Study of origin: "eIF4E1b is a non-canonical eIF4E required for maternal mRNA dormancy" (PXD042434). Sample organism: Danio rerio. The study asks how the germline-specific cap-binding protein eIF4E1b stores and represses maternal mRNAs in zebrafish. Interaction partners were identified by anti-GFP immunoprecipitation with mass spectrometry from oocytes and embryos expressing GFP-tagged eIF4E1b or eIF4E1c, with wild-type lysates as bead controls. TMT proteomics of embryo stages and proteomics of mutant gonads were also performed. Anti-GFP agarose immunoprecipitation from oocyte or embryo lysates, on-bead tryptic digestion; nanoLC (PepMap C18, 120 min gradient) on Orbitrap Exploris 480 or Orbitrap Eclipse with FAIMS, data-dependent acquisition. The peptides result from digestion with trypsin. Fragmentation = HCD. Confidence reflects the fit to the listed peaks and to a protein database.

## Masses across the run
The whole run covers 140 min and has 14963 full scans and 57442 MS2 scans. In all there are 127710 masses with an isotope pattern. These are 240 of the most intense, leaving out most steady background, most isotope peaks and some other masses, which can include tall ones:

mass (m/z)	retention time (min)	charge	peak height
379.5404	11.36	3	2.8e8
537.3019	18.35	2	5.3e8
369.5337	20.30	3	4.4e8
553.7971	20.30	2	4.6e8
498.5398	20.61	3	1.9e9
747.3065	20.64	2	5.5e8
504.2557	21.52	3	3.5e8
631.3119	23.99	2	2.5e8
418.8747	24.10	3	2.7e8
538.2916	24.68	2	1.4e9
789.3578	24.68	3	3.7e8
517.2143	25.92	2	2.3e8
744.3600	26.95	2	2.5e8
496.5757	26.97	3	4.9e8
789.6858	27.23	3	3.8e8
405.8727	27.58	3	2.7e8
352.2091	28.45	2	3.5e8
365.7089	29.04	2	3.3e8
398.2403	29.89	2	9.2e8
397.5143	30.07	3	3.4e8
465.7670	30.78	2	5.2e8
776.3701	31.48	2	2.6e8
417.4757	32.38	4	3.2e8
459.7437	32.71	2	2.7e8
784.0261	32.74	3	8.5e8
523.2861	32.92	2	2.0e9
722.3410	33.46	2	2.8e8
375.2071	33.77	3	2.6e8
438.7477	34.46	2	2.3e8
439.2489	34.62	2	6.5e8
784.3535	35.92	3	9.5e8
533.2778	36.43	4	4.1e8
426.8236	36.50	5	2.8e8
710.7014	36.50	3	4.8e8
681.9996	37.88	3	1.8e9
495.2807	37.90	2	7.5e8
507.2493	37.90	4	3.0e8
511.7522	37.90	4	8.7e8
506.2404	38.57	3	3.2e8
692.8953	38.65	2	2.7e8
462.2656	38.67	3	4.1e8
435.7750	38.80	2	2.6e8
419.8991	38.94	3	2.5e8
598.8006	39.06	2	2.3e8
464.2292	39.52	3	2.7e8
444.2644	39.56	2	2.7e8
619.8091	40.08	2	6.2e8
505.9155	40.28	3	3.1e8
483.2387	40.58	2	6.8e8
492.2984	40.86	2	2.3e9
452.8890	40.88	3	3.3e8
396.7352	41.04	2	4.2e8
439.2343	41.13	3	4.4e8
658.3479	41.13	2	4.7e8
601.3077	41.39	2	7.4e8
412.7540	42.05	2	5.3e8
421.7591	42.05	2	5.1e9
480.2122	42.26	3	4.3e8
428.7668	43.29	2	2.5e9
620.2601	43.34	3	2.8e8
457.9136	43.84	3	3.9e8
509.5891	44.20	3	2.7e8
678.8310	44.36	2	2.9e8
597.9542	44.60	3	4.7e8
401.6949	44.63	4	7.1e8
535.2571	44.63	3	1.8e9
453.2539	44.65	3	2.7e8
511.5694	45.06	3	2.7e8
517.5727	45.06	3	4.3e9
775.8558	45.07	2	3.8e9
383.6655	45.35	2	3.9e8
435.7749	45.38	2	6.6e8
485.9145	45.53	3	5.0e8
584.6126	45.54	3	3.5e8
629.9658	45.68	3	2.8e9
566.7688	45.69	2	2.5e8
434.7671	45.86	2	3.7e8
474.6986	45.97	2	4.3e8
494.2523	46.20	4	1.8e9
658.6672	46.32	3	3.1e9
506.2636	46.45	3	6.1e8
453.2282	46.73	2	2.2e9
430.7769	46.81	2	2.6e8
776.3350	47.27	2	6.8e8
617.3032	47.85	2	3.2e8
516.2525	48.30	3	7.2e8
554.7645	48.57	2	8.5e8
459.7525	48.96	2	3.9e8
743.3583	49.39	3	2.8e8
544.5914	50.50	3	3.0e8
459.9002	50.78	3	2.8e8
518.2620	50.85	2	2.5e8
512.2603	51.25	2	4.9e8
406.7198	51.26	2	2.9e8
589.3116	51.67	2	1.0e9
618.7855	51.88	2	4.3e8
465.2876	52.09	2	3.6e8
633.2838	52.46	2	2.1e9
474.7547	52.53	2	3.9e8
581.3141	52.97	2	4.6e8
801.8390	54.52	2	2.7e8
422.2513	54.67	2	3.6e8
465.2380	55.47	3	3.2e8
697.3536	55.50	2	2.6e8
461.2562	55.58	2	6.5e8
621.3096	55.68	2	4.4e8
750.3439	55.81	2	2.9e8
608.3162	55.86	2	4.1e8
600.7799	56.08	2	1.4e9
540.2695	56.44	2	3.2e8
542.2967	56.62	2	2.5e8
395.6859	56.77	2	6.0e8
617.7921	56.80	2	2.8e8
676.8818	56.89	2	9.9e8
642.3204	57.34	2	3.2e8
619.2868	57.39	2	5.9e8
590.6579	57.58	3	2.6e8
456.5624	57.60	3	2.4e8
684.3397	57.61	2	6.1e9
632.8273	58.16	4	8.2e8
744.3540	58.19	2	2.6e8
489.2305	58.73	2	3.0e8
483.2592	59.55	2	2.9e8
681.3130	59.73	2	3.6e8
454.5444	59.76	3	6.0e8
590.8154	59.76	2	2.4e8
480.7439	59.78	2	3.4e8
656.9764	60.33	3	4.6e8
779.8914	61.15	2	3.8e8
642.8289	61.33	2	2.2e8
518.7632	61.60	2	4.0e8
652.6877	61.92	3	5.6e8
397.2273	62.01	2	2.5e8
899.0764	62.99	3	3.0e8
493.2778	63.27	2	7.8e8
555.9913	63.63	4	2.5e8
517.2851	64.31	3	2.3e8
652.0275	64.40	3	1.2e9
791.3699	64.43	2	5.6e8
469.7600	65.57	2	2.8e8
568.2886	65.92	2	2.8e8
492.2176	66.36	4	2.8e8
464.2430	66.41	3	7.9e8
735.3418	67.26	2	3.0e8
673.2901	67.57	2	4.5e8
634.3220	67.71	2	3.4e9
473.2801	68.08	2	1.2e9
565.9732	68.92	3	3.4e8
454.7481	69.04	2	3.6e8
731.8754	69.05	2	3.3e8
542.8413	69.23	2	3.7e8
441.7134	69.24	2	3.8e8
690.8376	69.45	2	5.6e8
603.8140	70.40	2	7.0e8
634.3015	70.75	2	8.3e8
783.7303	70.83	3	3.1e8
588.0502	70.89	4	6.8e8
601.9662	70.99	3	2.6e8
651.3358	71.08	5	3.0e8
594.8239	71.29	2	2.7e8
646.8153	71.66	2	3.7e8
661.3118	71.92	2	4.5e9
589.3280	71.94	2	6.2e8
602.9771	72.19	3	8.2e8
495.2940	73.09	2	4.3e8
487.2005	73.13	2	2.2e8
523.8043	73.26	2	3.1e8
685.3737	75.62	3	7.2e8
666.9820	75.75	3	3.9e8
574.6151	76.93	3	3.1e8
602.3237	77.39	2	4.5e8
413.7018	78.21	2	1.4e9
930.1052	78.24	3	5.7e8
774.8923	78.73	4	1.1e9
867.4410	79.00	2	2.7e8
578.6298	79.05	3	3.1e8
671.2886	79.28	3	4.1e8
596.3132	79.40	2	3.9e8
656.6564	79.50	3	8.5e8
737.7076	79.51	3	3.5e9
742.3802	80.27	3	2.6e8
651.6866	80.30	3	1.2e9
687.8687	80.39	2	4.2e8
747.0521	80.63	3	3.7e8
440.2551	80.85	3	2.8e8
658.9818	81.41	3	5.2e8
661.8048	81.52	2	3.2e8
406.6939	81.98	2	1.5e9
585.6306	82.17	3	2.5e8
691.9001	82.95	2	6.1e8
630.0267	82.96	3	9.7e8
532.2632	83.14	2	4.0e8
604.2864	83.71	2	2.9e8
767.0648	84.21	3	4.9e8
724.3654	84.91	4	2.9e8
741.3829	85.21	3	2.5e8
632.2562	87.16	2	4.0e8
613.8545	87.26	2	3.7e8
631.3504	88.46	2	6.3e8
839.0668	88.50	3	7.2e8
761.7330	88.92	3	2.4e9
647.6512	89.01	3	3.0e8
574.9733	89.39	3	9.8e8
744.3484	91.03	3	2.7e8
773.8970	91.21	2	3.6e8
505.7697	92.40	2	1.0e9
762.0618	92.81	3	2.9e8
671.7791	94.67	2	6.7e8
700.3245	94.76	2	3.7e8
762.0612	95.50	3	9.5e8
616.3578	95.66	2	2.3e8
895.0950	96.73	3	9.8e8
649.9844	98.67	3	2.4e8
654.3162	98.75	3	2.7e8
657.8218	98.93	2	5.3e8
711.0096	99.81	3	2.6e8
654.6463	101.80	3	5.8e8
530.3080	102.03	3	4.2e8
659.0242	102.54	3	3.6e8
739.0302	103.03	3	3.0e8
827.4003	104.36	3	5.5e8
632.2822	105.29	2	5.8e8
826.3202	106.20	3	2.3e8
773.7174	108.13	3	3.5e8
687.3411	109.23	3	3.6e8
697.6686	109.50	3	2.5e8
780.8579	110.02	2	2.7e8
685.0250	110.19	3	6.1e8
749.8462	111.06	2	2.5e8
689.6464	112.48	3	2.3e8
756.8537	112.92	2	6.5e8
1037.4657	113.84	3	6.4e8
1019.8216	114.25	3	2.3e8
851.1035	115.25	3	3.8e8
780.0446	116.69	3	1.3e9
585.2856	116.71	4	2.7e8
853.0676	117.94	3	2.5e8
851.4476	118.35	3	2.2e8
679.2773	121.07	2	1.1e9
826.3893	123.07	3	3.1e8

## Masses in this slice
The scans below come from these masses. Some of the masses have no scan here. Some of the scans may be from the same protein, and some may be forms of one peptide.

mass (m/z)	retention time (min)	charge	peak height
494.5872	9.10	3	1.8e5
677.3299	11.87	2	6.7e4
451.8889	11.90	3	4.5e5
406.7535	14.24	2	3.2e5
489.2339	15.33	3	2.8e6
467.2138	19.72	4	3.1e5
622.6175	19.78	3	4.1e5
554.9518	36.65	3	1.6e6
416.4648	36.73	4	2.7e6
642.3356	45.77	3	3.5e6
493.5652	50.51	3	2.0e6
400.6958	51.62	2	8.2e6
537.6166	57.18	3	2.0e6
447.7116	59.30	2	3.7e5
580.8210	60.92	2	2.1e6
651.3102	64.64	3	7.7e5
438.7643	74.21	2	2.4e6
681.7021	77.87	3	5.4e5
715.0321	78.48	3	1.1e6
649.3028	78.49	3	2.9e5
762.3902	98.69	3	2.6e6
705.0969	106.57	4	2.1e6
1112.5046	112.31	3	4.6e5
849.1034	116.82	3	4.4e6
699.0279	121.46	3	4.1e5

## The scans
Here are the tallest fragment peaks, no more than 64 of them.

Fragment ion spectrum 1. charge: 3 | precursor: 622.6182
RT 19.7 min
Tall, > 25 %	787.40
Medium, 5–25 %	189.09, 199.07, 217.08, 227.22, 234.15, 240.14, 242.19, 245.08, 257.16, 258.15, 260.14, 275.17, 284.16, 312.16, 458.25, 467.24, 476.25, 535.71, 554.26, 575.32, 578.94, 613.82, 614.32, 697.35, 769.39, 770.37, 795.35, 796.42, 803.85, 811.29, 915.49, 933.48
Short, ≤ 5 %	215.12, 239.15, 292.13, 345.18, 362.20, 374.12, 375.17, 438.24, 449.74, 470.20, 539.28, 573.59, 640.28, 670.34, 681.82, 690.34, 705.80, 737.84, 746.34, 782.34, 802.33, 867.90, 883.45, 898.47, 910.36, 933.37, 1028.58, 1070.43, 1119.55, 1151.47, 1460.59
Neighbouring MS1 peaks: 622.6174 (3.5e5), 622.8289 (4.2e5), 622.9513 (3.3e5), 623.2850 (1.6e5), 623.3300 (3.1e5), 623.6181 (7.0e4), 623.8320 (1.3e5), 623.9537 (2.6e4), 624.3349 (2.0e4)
Matched peaks:
275.17 → y2
438.24 → y3
539.28 → y4
697.35 → y6
796.42 → y7
933.48 → y8
467.24 → y8++
1119.55 → y10
681.82 → y12++
746.34 → y13++
803.85 → y14++
867.90 → y15++
578.94 → y15+++
260.14 → b2
375.17 → b3
933.37 → b8
1070.43 → b9
535.71 → b9++
257.16 → y2-H2O
258.15 → y2-NH3
312.16 → y5-NH3++
795.35 → y14-NH3++
1151.47 → b10-H2O
705.80 → b13-H2O++
374.12 → int DEE
Proposed sequence: MKDEENGEHVGTTYQK
Reliability: 99%
Another precursor seems to contribute: DTIKPDVNQSK [z=2] - b2 217.08, y2 234.15, y3 362.20, y4 476.25, y5 575.32, b6 670.34, y6 690.34, y7 787.40, b8 883.45, y8 915.49, y9 1028.58

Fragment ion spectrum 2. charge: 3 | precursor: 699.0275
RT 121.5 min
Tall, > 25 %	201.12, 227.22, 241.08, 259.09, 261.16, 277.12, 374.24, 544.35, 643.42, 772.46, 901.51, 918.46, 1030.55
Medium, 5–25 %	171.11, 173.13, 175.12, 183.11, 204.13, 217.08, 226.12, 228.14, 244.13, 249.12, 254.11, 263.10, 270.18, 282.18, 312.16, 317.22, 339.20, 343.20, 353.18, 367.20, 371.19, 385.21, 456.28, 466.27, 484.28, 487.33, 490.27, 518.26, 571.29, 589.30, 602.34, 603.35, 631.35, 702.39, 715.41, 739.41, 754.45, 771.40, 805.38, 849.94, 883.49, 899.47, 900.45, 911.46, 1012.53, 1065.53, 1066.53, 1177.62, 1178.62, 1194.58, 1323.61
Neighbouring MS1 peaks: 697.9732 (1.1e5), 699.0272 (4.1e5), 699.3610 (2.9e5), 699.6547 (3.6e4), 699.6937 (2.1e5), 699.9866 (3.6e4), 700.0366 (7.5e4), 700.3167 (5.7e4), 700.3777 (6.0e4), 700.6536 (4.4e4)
Matched peaks:
261.16 → y2
374.24 → y3
487.33 → y4
544.35 → y5
643.42 → y6
772.46 → y7
901.51 → y8
1030.55 → y9
1177.62 → y10
385.21 → b4
484.28 → b5
631.35 → b6
702.39 → b7
918.46 → b9
1065.53 → b10
1194.58 → b11
1323.61 → b12
244.13 → y2-NH3
754.45 → y7-H2O
883.49 → y8-H2O
1012.53 → y9-H2O
367.20 → b4-H2O
466.27 → b5-H2O
771.40 → b8-H2O
900.45 → b9-H2O
270.18 → a3
456.28 → a5
603.35 → a6
171.11 → int GL
217.08 → int SE
228.14 → int LN
241.08 → int EE-H2O
249.12 → int EF-CO
259.09 → int EE
277.12 → int EF
371.19 → int PSSV
518.26 → int PSSVF
589.30 → int PSSVFA
1066.53 → b10 isotope
1178.62 → y10 isotope
Proposed sequence: LPSSVFASEFEEEVGLLNK
Reliability: 95%

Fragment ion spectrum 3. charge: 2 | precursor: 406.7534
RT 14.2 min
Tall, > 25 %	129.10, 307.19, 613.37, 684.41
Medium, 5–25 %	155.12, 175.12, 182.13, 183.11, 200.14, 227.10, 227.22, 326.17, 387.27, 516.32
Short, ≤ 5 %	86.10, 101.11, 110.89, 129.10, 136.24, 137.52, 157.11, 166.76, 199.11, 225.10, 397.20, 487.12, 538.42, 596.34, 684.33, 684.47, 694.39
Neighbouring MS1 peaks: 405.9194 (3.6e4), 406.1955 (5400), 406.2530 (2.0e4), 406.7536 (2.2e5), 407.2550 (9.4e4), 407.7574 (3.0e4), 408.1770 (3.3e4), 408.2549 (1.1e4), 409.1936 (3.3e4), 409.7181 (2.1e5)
Matched peaks:
175.12 → y1
387.27 → y3
516.32 → y4
613.37 → y5
307.19 → y5++
684.41 → y6
200.14 → b2
157.11 → y1-H2O
596.34 → y5-NH3
182.13 → b2-H2O
183.11 → b2-NH3
101.11 → a1
199.11 → int PE-CO
227.10 → int PE
326.17 → int PEV
86.10 → Imm-L/I
Proposed sequence: KAPEVIR
Reliability: 95%

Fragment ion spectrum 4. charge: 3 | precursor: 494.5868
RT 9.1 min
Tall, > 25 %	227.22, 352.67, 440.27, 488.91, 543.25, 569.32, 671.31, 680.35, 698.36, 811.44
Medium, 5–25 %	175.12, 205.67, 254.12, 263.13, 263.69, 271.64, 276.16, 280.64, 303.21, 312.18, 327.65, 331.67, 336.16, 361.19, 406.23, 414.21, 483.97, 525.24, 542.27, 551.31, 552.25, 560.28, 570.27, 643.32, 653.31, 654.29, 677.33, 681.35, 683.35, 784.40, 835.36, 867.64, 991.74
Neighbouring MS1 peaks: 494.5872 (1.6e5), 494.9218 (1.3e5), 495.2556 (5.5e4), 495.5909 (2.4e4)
Matched peaks:
303.21 → y2
440.27 → y3
569.32 → y4
698.36 → y5
811.44 → y6
406.23 → y6++
543.25 → b4
671.31 → b5
336.16 → b5++
784.40 → b6
551.31 → y4-H2O
276.16 → y4-H2O++
680.35 → y5-H2O
525.24 → b4-H2O
263.13 → b4-H2O++
327.65 → b5-NH3++
643.32 → a5
488.91 → parent-NH3+++
414.21 → int REQ
542.27 → int REQQ
552.25 → int EEHR
Proposed sequence: EREQQIEEHRK
Reliability: 99%

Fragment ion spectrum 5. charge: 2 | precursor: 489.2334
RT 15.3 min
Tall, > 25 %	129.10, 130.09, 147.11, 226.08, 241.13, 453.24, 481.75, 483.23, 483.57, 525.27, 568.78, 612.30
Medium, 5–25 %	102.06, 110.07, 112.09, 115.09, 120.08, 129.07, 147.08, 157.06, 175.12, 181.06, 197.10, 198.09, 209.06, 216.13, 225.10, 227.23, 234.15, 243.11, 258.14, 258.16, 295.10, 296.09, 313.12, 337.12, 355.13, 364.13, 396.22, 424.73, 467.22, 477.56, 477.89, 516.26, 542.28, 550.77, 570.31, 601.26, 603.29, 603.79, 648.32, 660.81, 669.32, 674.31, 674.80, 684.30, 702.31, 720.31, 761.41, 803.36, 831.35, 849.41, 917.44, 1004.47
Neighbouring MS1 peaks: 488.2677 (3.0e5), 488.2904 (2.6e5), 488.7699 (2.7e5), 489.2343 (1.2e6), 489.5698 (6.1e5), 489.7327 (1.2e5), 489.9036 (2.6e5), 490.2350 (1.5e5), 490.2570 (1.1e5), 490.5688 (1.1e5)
Matched peaks:
147.11 → y1
720.31 → y6
258.16 → b2
601.26 → b5
702.31 → b6
831.35 → b7
129.10 → y1-H2O
130.09 → y1-NH3
258.14 → y2-H2O
241.13 → b2-NH3
684.30 → b6-H2O
674.31 → a6
803.36 → a7
102.06 → Imm-E
112.09 → Imm-R-NH3
Proposed sequence: TRPPC[+45.9877]TEK
Reliability: 90%

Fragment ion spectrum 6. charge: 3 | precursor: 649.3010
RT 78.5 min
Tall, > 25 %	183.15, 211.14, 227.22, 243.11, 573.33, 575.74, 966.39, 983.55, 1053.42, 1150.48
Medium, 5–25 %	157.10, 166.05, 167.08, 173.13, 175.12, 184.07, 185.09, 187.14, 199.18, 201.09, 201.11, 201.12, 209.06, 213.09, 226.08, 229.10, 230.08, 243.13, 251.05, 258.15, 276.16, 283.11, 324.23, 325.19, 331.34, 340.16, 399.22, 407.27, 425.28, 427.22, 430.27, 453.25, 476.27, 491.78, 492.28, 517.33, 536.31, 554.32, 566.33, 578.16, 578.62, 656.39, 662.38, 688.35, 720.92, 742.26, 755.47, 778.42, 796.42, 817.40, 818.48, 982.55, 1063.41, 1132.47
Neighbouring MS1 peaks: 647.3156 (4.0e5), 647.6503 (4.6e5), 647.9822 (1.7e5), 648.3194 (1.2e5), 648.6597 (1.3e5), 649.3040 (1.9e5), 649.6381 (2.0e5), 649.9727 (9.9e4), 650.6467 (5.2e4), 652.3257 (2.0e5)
Matched peaks:
276.16 → y2
476.27 → y4
573.33 → y5
688.35 → y6
817.40 → y7
966.39 → y8
1053.42 → y9
1150.48 → y10
575.74 → y10++
243.11 → b2
340.16 → b3
453.25 → b4
566.33 → b5
796.42 → b7
258.15 → y2-H2O
1132.47 → y10-H2O
226.08 → b2-NH3
778.42 → b7-H2O
157.10 → int PS-CO
167.08 → int PS-H2O
173.13 → int SL-CO
183.15 → int PL-CO
185.09 → int PS
201.12 → int SL
211.14 → int PL
213.09 → int DP
243.13 → int LE
324.23 → int PLI
425.28 → int PLIT
427.22 → int PSLE
554.32 → int PLITE
578.16 → int PSC[+45.9877]ED
Proposed sequence: NQPLITEPSC[+45.9877]EDPSLEK
Reliability: 90%

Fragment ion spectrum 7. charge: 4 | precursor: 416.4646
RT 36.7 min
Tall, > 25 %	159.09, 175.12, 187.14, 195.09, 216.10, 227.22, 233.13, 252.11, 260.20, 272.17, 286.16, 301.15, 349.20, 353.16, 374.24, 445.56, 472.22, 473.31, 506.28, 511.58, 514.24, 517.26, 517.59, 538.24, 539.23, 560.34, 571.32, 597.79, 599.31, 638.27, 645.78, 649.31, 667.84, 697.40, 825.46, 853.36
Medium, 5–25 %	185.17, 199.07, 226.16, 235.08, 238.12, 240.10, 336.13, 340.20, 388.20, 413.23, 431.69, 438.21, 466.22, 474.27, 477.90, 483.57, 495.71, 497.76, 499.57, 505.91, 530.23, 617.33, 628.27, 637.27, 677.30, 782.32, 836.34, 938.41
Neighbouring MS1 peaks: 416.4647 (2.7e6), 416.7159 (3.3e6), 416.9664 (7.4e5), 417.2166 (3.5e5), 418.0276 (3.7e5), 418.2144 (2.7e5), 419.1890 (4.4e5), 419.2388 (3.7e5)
Matched peaks:
260.20 → y2
374.24 → y3
473.31 → y4
560.34 → y5
697.40 → y6
349.20 → y6++
825.46 → y8
413.23 → y8++
506.28 → y9++
599.31 → y11++
667.84 → y12++
445.56 → y12+++
483.57 → y13+++
517.26 → y14+++
340.20 → y6-H2O++
497.76 → y9-NH3++
187.14 → a2
301.15 → int SVN
353.16 → int TNH
438.21 → int HSVN
159.09 → Imm-W
517.59 → y14+++ isotope
Proposed sequence: LTNHGEWGAHSVNLK
Reliability: 99%

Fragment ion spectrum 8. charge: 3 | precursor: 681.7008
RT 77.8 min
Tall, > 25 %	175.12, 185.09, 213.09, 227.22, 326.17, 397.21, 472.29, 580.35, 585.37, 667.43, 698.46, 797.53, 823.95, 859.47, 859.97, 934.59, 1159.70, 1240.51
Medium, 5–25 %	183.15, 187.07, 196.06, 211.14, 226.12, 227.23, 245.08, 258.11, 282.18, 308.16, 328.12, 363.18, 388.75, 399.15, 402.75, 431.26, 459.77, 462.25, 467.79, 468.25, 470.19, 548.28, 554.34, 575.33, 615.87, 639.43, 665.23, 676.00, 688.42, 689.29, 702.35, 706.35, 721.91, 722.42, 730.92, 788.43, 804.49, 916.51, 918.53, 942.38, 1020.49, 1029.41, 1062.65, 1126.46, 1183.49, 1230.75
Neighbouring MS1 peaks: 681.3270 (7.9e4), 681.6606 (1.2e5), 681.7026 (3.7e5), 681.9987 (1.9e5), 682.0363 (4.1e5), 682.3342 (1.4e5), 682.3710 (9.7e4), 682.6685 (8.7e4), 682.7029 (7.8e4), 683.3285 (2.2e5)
Matched peaks:
175.12 → y1
472.29 → y4
585.37 → y5
698.46 → y6
797.53 → y7
934.59 → y8
467.79 → y8++
1062.65 → y9
1159.70 → y10
580.35 → y10++
615.87 → y11++
730.92 → y13++
788.43 → y14++
823.95 → y15++
859.47 → y16++
213.09 → b2
326.17 → b3
397.21 → b4
468.25 → b5
721.91 → y13-H2O++
308.16 → b3-H2O
185.09 → a2
183.15 → int PL-CO
187.07 → int AD
211.14 → int PL
226.12 → int PQ
245.08 → int DE
258.11 → int AAD
282.18 → int PLA
363.18 → int PQH
462.25 → int PQHV
575.33 → int PQHVL
688.42 → int PQHVLL
722.42 → y13-H2O++ isotope
859.97 → y16++ isotope
Proposed sequence: DPLAADETAPQHVLLPTVR
Reliability: 99%

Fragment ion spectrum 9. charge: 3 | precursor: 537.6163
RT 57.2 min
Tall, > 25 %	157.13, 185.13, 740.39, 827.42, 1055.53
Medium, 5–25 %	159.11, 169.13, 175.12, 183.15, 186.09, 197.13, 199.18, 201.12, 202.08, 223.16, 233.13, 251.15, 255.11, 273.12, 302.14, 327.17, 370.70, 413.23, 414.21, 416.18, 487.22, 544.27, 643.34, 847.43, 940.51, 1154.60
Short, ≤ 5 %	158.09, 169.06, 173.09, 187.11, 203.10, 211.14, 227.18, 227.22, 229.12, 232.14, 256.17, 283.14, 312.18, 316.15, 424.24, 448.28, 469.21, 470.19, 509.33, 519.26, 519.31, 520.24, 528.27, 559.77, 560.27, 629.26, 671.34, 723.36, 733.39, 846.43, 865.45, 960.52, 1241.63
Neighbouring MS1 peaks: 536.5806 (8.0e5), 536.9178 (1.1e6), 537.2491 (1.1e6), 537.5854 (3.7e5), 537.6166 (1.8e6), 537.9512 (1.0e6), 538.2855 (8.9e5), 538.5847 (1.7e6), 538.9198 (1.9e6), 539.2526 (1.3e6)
Matched peaks:
175.12 → y1
312.18 → y2
413.23 → y3
544.27 → y4
643.34 → y5
740.39 → y6
370.70 → y6++
827.42 → y7
414.21 → y7++
940.51 → y8
1055.53 → y9
528.27 → y9++
1154.60 → y10
1241.63 → y11
185.13 → b2
256.17 → b3
671.34 → b7
158.09 → y1-NH3
723.36 → y6-NH3
157.13 → a2
159.11 → int SV-CO
169.13 → int PV-CO
186.09 → int AN
187.11 → int SV
197.13 → int PV
201.12 → int IS
202.08 → int NS
229.12 → int DI
255.11 → int ANS-H2O
273.12 → int ANS
302.14 → int SVD
316.15 → int DIS
416.18 → int NSVD
Proposed sequence: AIANSVDISPVMTHR
Reliability: 99%

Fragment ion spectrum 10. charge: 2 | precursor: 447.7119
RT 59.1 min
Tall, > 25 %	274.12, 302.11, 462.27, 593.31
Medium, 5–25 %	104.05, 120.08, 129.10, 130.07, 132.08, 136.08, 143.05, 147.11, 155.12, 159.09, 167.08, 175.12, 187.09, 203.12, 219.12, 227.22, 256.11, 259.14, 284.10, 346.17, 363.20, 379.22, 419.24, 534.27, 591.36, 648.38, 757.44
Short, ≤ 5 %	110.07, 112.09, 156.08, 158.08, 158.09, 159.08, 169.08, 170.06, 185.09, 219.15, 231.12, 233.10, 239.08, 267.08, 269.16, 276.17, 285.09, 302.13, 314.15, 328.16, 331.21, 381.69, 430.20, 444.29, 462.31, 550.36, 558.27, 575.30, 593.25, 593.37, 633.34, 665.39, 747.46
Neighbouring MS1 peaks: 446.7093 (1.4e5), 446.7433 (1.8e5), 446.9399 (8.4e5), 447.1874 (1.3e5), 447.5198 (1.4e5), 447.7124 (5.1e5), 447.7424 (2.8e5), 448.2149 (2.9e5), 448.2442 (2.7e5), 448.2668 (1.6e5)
Matched peaks:
175.12 → y1
276.17 → y2
363.20 → y3
462.27 → y4
593.31 → y5
302.11 → b2
158.09 → y1-NH3
259.14 → y2-NH3
346.17 → y3-NH3
575.30 → y5-H2O
381.69 → y6-NH3++
284.10 → b2-H2O
274.12 → a2
203.12 → int MV-CO
231.12 → int MV
104.05 → Imm-M
112.09 → Imm-R-NH3
159.09 → Imm-W
Proposed sequence: DWMVSTR
Reliability: 99%

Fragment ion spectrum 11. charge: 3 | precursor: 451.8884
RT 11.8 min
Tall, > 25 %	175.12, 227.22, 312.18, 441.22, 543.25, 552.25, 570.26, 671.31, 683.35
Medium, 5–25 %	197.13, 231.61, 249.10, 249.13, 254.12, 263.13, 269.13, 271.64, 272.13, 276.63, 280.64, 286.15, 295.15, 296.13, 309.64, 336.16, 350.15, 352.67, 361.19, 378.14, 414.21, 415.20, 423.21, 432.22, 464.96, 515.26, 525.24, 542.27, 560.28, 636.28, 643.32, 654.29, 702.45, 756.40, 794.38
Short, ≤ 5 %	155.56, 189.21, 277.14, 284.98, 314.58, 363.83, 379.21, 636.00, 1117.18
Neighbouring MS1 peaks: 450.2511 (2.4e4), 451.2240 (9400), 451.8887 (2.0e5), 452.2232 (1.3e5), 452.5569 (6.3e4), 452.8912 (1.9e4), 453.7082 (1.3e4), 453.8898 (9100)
Relative to scan 4, this peptide measures about 128.10 Da lighter. The peaks in common include that scan's b4, b5 and b5++. Shifted by that mass: that scan's y2 to 175.12 (y1 here), y3 to 312.18 (y2 here), y4 to 441.22 (y3 here), y5 to 570.26 (y4 here), y6 to 683.35 (y5 here).
Matched peaks:
175.12 → y1
312.18 → y2
441.22 → y3
570.26 → y4
683.35 → y5
286.15 → b2
415.20 → b3
543.25 → b4
272.13 → b4++
671.31 → b5
336.16 → b5++
295.15 → y2-NH3
423.21 → y3-H2O
552.25 → y4-H2O
276.63 → y4-H2O++
794.38 → y6-NH3
269.13 → b2-NH3
525.24 → b4-H2O
263.13 → b4-H2O++
654.29 → b5-NH3
515.26 → a4
643.32 → a5
414.21 → int REQ
542.27 → int REQQ
Proposed sequence: EREQQIEEHR
Reliability: 99%

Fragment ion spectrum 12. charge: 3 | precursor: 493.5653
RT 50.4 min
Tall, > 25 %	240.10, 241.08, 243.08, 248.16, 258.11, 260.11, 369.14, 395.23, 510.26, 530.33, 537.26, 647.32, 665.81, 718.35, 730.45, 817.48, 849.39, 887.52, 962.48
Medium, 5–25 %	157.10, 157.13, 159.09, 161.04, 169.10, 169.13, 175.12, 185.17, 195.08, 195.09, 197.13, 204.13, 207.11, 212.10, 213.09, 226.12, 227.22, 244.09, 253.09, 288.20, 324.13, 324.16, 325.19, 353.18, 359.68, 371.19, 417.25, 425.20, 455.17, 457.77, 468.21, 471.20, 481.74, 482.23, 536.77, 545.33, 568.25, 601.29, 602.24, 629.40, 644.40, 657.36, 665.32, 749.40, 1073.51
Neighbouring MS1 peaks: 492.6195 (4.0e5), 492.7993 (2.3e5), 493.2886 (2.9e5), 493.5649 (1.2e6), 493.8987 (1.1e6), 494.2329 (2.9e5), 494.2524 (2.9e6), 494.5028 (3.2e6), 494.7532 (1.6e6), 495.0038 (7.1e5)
Matched peaks:
248.16 → y2
395.23 → y3
510.26 → y4
647.32 → y5
324.16 → y5++
718.35 → y6
359.68 → y6++
849.39 → y7
425.20 → y7++
962.48 → y8
481.74 → y8++
260.11 → b2
1073.51 → y9-NH3
536.77 → y9-H2O++
537.26 → y9-NH3++
601.29 → y10-H2O++
665.32 → y11-H2O++
665.81 → y11-NH3++
243.08 → b2-NH3
240.10 → int QE-H2O
253.09 → int HD
258.11 → int QE
324.13 → int AHD
353.18 → int EQL-H2O
371.19 → int EQL
455.17 → int MAHD
471.20 → int AHDF
Proposed sequence: MQEQLMAHDFTK
Reliability: 99%

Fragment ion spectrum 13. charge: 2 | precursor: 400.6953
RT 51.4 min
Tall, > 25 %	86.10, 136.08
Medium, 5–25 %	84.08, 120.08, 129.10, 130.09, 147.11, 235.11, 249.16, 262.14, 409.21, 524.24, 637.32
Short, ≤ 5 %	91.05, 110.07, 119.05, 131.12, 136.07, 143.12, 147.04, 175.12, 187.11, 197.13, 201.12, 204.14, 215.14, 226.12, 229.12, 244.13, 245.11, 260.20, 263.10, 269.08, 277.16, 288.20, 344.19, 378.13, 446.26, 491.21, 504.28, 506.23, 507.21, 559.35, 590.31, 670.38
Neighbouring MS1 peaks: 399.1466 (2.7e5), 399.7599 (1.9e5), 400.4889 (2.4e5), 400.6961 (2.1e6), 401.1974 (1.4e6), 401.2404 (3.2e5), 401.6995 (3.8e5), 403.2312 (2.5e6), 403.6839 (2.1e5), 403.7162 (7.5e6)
Matched peaks: nothing assigned
Proposed sequence: not identified

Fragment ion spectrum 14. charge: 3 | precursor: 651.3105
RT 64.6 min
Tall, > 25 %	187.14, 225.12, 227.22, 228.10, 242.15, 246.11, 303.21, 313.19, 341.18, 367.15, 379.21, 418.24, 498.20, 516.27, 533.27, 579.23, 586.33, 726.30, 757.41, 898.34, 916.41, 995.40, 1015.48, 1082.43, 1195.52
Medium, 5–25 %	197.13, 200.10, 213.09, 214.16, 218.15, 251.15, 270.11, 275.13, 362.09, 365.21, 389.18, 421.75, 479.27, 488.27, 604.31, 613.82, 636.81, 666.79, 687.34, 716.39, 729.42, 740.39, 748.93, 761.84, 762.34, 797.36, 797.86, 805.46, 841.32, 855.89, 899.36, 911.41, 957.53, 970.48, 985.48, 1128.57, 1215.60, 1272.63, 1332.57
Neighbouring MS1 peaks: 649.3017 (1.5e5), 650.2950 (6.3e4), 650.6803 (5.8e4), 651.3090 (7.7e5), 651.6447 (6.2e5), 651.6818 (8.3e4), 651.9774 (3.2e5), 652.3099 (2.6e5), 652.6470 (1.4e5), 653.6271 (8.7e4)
Matched peaks:
218.15 → y2
367.15 → y3
579.23 → y5
726.30 → y6
841.32 → y7
898.34 → y8
995.40 → y9
498.20 → y9++
1082.43 → y10
1195.52 → y11
1332.57 → y12
666.79 → y12++
855.89 → y15++
242.15 → b2
757.41 → b6
379.21 → b6++
957.53 → b8
479.27 → b8++
613.82 → b11++
911.41 → y16-NH3++
225.12 → b2-NH3
740.39 → b6-NH3
214.16 → a2
729.42 → a6
213.09 → int PD
251.15 → int HI
270.11 → int PGD
275.13 → int HH
362.09 → int PDC[+45.9877]
516.27 → int LQHH
Proposed sequence: IQLQHHISPGDFPDC[+45.9877]AK
Reliability: 90%

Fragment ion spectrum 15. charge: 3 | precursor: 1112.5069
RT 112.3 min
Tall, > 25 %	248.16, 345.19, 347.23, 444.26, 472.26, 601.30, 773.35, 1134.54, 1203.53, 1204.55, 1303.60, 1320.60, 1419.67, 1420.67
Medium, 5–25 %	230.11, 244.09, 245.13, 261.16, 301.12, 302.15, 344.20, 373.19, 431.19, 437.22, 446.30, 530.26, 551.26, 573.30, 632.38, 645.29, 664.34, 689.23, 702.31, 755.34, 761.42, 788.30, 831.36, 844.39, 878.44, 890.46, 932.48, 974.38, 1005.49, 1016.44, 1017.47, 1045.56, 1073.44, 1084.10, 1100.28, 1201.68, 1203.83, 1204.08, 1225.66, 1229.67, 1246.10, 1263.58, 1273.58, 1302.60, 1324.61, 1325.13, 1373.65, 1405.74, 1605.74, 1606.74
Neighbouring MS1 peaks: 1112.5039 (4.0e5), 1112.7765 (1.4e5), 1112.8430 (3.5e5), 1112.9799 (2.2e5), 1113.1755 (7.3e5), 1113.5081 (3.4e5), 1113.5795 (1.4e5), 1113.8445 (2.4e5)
Matched peaks:
248.16 → y2
347.23 → y3
446.30 → y4
632.38 → y5
761.42 → y6
890.46 → y7
1005.49 → y8
1134.54 → y9
1263.58 → y10
1320.60 → y11
1419.67 → y12
1605.74 → y14
373.19 → b4
472.26 → b5
601.30 → b6
773.35 → b8
1017.47 → b10
1203.53 → b12
1302.60 → b13
1373.65 → b14
1273.58 → y23-NH3++
755.34 → b8-H2O
345.19 → a4
444.26 → a5
573.30 → a6
244.09 → int NE
245.13 → int PF
301.12 → int ENG
302.15 → int GPF
344.20 → int PFV
431.19 → int PFGE
530.26 → int PFVEG
645.29 → int PFVEGD
1204.55 → b12 isotope
1303.60 → b13 isotope
1420.67 → y12 isotope
1606.74 → y14 isotope
Proposed sequence: AGPFVEGDPFGEVANENGEVGEEDEEWVVTK
Reliability: 99%

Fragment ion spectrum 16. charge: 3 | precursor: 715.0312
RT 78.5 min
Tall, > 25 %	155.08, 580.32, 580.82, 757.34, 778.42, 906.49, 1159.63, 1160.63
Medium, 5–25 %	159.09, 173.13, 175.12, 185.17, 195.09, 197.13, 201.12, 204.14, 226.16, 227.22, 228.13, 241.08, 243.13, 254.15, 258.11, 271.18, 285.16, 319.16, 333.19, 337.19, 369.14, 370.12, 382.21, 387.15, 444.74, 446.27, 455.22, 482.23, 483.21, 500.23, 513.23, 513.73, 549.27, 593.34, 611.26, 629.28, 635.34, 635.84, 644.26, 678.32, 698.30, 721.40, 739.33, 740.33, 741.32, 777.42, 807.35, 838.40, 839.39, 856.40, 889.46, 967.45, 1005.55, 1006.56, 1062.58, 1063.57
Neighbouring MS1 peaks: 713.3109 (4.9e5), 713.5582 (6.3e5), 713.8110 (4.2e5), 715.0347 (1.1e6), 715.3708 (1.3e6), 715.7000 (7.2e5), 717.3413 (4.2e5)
Matched peaks:
175.12 → y1
333.19 → y3
446.27 → y4
593.34 → y5
721.40 → y7
778.42 → y8
906.49 → y9
1005.55 → y10
1062.58 → y11
1159.63 → y12
580.32 → y12++
258.11 → b2
387.15 → b3
500.23 → b4
629.28 → b5
757.34 → b7
856.40 → b8
889.46 → y9-NH3
444.74 → y9-H2O++
635.34 → y13-H2O++
241.08 → b2-NH3
369.14 → b3-H2O
370.12 → b3-NH3
482.23 → b4-H2O
483.21 → b4-NH3
611.26 → b5-H2O
739.33 → b7-H2O
838.40 → b8-H2O
155.08 → int PG
228.13 → int VQ
243.13 → int EI
254.15 → int PGV
285.16 → int GVQ
382.21 → int GVQP
580.82 → y12++ isotope
1160.63 → y12 isotope
Proposed sequence: QEEIEAGVQPGVQGGAFLGTR
Reliability: 99%

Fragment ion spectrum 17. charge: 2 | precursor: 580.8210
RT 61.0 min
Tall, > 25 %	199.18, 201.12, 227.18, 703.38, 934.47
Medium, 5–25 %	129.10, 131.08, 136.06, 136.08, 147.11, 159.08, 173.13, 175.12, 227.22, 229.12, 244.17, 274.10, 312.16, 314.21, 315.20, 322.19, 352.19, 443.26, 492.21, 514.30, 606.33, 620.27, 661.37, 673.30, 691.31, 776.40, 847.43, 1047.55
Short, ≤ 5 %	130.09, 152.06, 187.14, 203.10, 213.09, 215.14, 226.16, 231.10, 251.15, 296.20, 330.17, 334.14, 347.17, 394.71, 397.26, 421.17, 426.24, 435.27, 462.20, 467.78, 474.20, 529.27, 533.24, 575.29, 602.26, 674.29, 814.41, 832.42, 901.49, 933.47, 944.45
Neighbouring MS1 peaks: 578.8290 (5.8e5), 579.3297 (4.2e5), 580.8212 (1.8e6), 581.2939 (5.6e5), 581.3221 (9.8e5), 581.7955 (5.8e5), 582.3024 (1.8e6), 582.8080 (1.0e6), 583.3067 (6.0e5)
Matched peaks:
147.11 → y1
244.17 → y2
315.20 → y3
443.26 → y4
514.30 → y5
661.37 → y6
776.40 → y7
847.43 → y8
934.47 → y9
1047.55 → y10
227.18 → b2
314.21 → b3
129.10 → y1-H2O
130.09 → y1-NH3
226.16 → y2-H2O
426.24 → y4-NH3
296.20 → b3-H2O
199.18 → a2
131.08 → int SA-CO
159.08 → int SA
173.13 → int LS-CO
201.12 → int LS
274.10 → int SAD
334.14 → int ADF
347.17 → int FAQ
421.17 → int SADF
462.20 → int DFAQ
Proposed sequence: LLSADFAQAPK
Reliability: 99%

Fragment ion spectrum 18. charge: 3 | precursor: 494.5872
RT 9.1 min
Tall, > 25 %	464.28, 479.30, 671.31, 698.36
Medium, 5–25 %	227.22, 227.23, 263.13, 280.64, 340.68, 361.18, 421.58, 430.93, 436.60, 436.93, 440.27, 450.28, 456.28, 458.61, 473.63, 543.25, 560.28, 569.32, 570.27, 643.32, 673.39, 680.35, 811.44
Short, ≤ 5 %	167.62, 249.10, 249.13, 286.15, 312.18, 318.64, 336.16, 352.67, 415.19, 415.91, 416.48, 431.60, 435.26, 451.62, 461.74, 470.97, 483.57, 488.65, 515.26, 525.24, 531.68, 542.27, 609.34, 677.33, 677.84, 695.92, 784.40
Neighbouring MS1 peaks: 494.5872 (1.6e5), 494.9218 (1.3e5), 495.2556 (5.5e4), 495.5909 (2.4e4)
The same precursor as scan 4 and at about the same time. The peaks in common include that scan's b4, b5, b5++, b6, y3, y4, y5 and y6.
Matched peaks:
440.27 → y3
569.32 → y4
698.36 → y5
811.44 → y6
286.15 → b2
415.19 → b3
543.25 → b4
671.31 → b5
336.16 → b5++
784.40 → b6
680.35 → y5-H2O
340.68 → y5-H2O++
461.74 → y7-NH3++
525.24 → b4-H2O
263.13 → b4-H2O++
515.26 → a4
643.32 → a5
542.27 → int REQQ
Proposed sequence: EREQQIEEHRK
Reliability: 99%

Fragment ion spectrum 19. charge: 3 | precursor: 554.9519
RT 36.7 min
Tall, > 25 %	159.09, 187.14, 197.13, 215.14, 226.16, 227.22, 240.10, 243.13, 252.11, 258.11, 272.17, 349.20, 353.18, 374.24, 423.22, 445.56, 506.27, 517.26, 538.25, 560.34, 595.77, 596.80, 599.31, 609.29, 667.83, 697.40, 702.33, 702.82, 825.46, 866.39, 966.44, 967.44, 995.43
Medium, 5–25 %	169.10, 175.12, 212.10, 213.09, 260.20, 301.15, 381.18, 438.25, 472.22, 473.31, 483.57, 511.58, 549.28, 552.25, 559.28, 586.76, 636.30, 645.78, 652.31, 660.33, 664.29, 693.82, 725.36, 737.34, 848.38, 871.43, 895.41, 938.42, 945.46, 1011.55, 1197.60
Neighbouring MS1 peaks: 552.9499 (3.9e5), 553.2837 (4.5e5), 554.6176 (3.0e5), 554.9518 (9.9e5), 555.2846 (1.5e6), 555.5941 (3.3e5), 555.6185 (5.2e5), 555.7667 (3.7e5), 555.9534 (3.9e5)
The same neutral mass as scan 7, in a different charge state and at about the same time. Shared peaks include that scan's y6++, y8, y9++, y11++, y12++, y12+++, y13+++ and y14+++.
Matched peaks:
260.20 → y2
374.24 → y3
473.31 → y4
560.34 → y5
697.40 → y6
349.20 → y6++
825.46 → y8
1011.55 → y9
506.27 → y9++
1197.60 → y11
599.31 → y11++
667.83 → y12++
445.56 → y12+++
483.57 → y13+++
517.26 → y14+++
215.14 → b2
652.31 → b6
895.41 → b8
966.44 → b9
552.25 → b10++
595.77 → b11++
702.33 → b13++
197.13 → b2-H2O
586.76 → b11-H2O++
636.30 → b12-H2O++
693.82 → b13-NH3++
187.14 → a2
549.28 → parent-NH3+++
252.11 → int NH
301.15 → int SVN
159.09 → Imm-W
Proposed sequence: LTNHGEWGAHSVNLK
Reliability: 99%
Another precursor seems to contribute: IEEQADFEK [z=2] - b2 243.13, y3 423.22, y4 538.25, y5 609.29, y6 737.34, y7 866.39, y8 995.43

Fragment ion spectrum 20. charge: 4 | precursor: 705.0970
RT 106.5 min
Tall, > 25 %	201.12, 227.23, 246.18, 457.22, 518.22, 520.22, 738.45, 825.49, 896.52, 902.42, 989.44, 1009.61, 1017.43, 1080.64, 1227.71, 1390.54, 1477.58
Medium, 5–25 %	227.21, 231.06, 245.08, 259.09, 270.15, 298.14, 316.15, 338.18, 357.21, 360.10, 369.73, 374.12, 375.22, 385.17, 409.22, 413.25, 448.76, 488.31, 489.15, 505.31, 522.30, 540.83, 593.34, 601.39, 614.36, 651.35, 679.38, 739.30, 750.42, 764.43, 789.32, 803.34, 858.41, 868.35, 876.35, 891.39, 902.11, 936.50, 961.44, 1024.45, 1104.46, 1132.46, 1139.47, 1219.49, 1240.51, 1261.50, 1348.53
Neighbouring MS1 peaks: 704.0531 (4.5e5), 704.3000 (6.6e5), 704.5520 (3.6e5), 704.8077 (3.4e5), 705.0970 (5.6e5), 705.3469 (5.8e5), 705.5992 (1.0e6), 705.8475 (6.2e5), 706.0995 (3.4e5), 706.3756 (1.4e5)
Matched peaks:
246.18 → y2
375.22 → y3
488.31 → y4
601.39 → y5
738.45 → y6
369.73 → y6++
825.49 → y7
413.25 → y7++
896.52 → y8
448.76 → y8++
1009.61 → y9
505.31 → y9++
1080.64 → y10
540.83 → y10++
1227.71 → y11
614.36 → y11++
902.11 → y24+++
201.12 → b2
316.15 → b3
989.44 → b9
357.21 → y3-H2O
298.14 → b3-H2O
961.44 → a9
231.06 → int DD
245.08 → int DE
259.09 → int EE
338.18 → int SHL
360.10 → int DDE
374.12 → int DEE
409.22 → int LASH
489.15 → int DDEE
Proposed sequence: LSDVDRDGMLDDEEFALASHLIEVK
Reliability: 99%

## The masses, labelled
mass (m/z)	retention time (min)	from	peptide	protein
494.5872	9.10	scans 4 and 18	EREQQIEEHRK	dbn1
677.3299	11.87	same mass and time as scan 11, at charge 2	EREQQIEEHR	dbn1
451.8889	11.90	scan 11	EREQQIEEHR	dbn1
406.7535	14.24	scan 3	KAPEVIR	ehd2b
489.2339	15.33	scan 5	TRPPC[+45.9877]TEK	elapor2a
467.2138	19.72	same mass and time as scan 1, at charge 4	MKDEENGEHVGTTYQK	dbn1
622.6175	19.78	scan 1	MKDEENGEHVGTTYQK	dbn1
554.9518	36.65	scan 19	LTNHGEWGAHSVNLK	elapor2a
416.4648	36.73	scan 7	LTNHGEWGAHSVNLK	elapor2a
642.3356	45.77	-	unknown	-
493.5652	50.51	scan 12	MQEQLMAHDFTK	ehd2b
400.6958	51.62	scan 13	unknown	-
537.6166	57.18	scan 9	AIANSVDISPVMTHR	dbn1
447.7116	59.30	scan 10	DWMVSTR	ehd2b
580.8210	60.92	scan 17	LLSADFAQAPK	txnl1
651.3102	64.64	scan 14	IQLQHHISPGDFPDC[+45.9877]AK	ehd2b
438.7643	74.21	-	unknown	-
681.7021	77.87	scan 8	DPLAADETAPQHVLLPTVR	ltv1
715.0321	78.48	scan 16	QEEIEAGVQPGVQGGAFLGTR	ehd2b
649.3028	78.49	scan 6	NQPLITEPSC[+45.9877]EDPSLEK	dbn1
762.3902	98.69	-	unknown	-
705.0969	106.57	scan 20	LSDVDRDGMLDDEEFALASHLIEVK	ehd2b
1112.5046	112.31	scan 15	AGPFVEGDPFGEVANENGEVGEEDEEWVVTK	ehd2b
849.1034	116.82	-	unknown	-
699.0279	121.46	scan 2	LPSSVFASEFEEEVGLLNK	ltv1

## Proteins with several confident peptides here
- Scans 1, 4, 6, 9, 11 and 18: 5 peptides of Drebrin (dbn1, A0A8M3ALR8). These scans cover residues 154-169, 231-241, 255-271 and 300-314 of its 588 residues.
- Scans 2 and 8: 2 peptides of Protein LTV1 homolog (ltv1, Q5U3J8). These scans cover residues 27-45 and 116-134 of its 469 residues.
- Scans 3, 10, 12, 14, 15, 16 and 20: 7 peptides of EH domain-containing protein 2b (ehd2b, Q6P3J7). These scans cover residues 11-17, 340-368, 397-448, 474-480 and 492-516 of its 543 residues.
- Scans 5, 7 and 19: 2 peptides of Novel protein (elapor2a, A3KPM7). These scans cover residues 217-231 and 322-329 of its 1010 residues.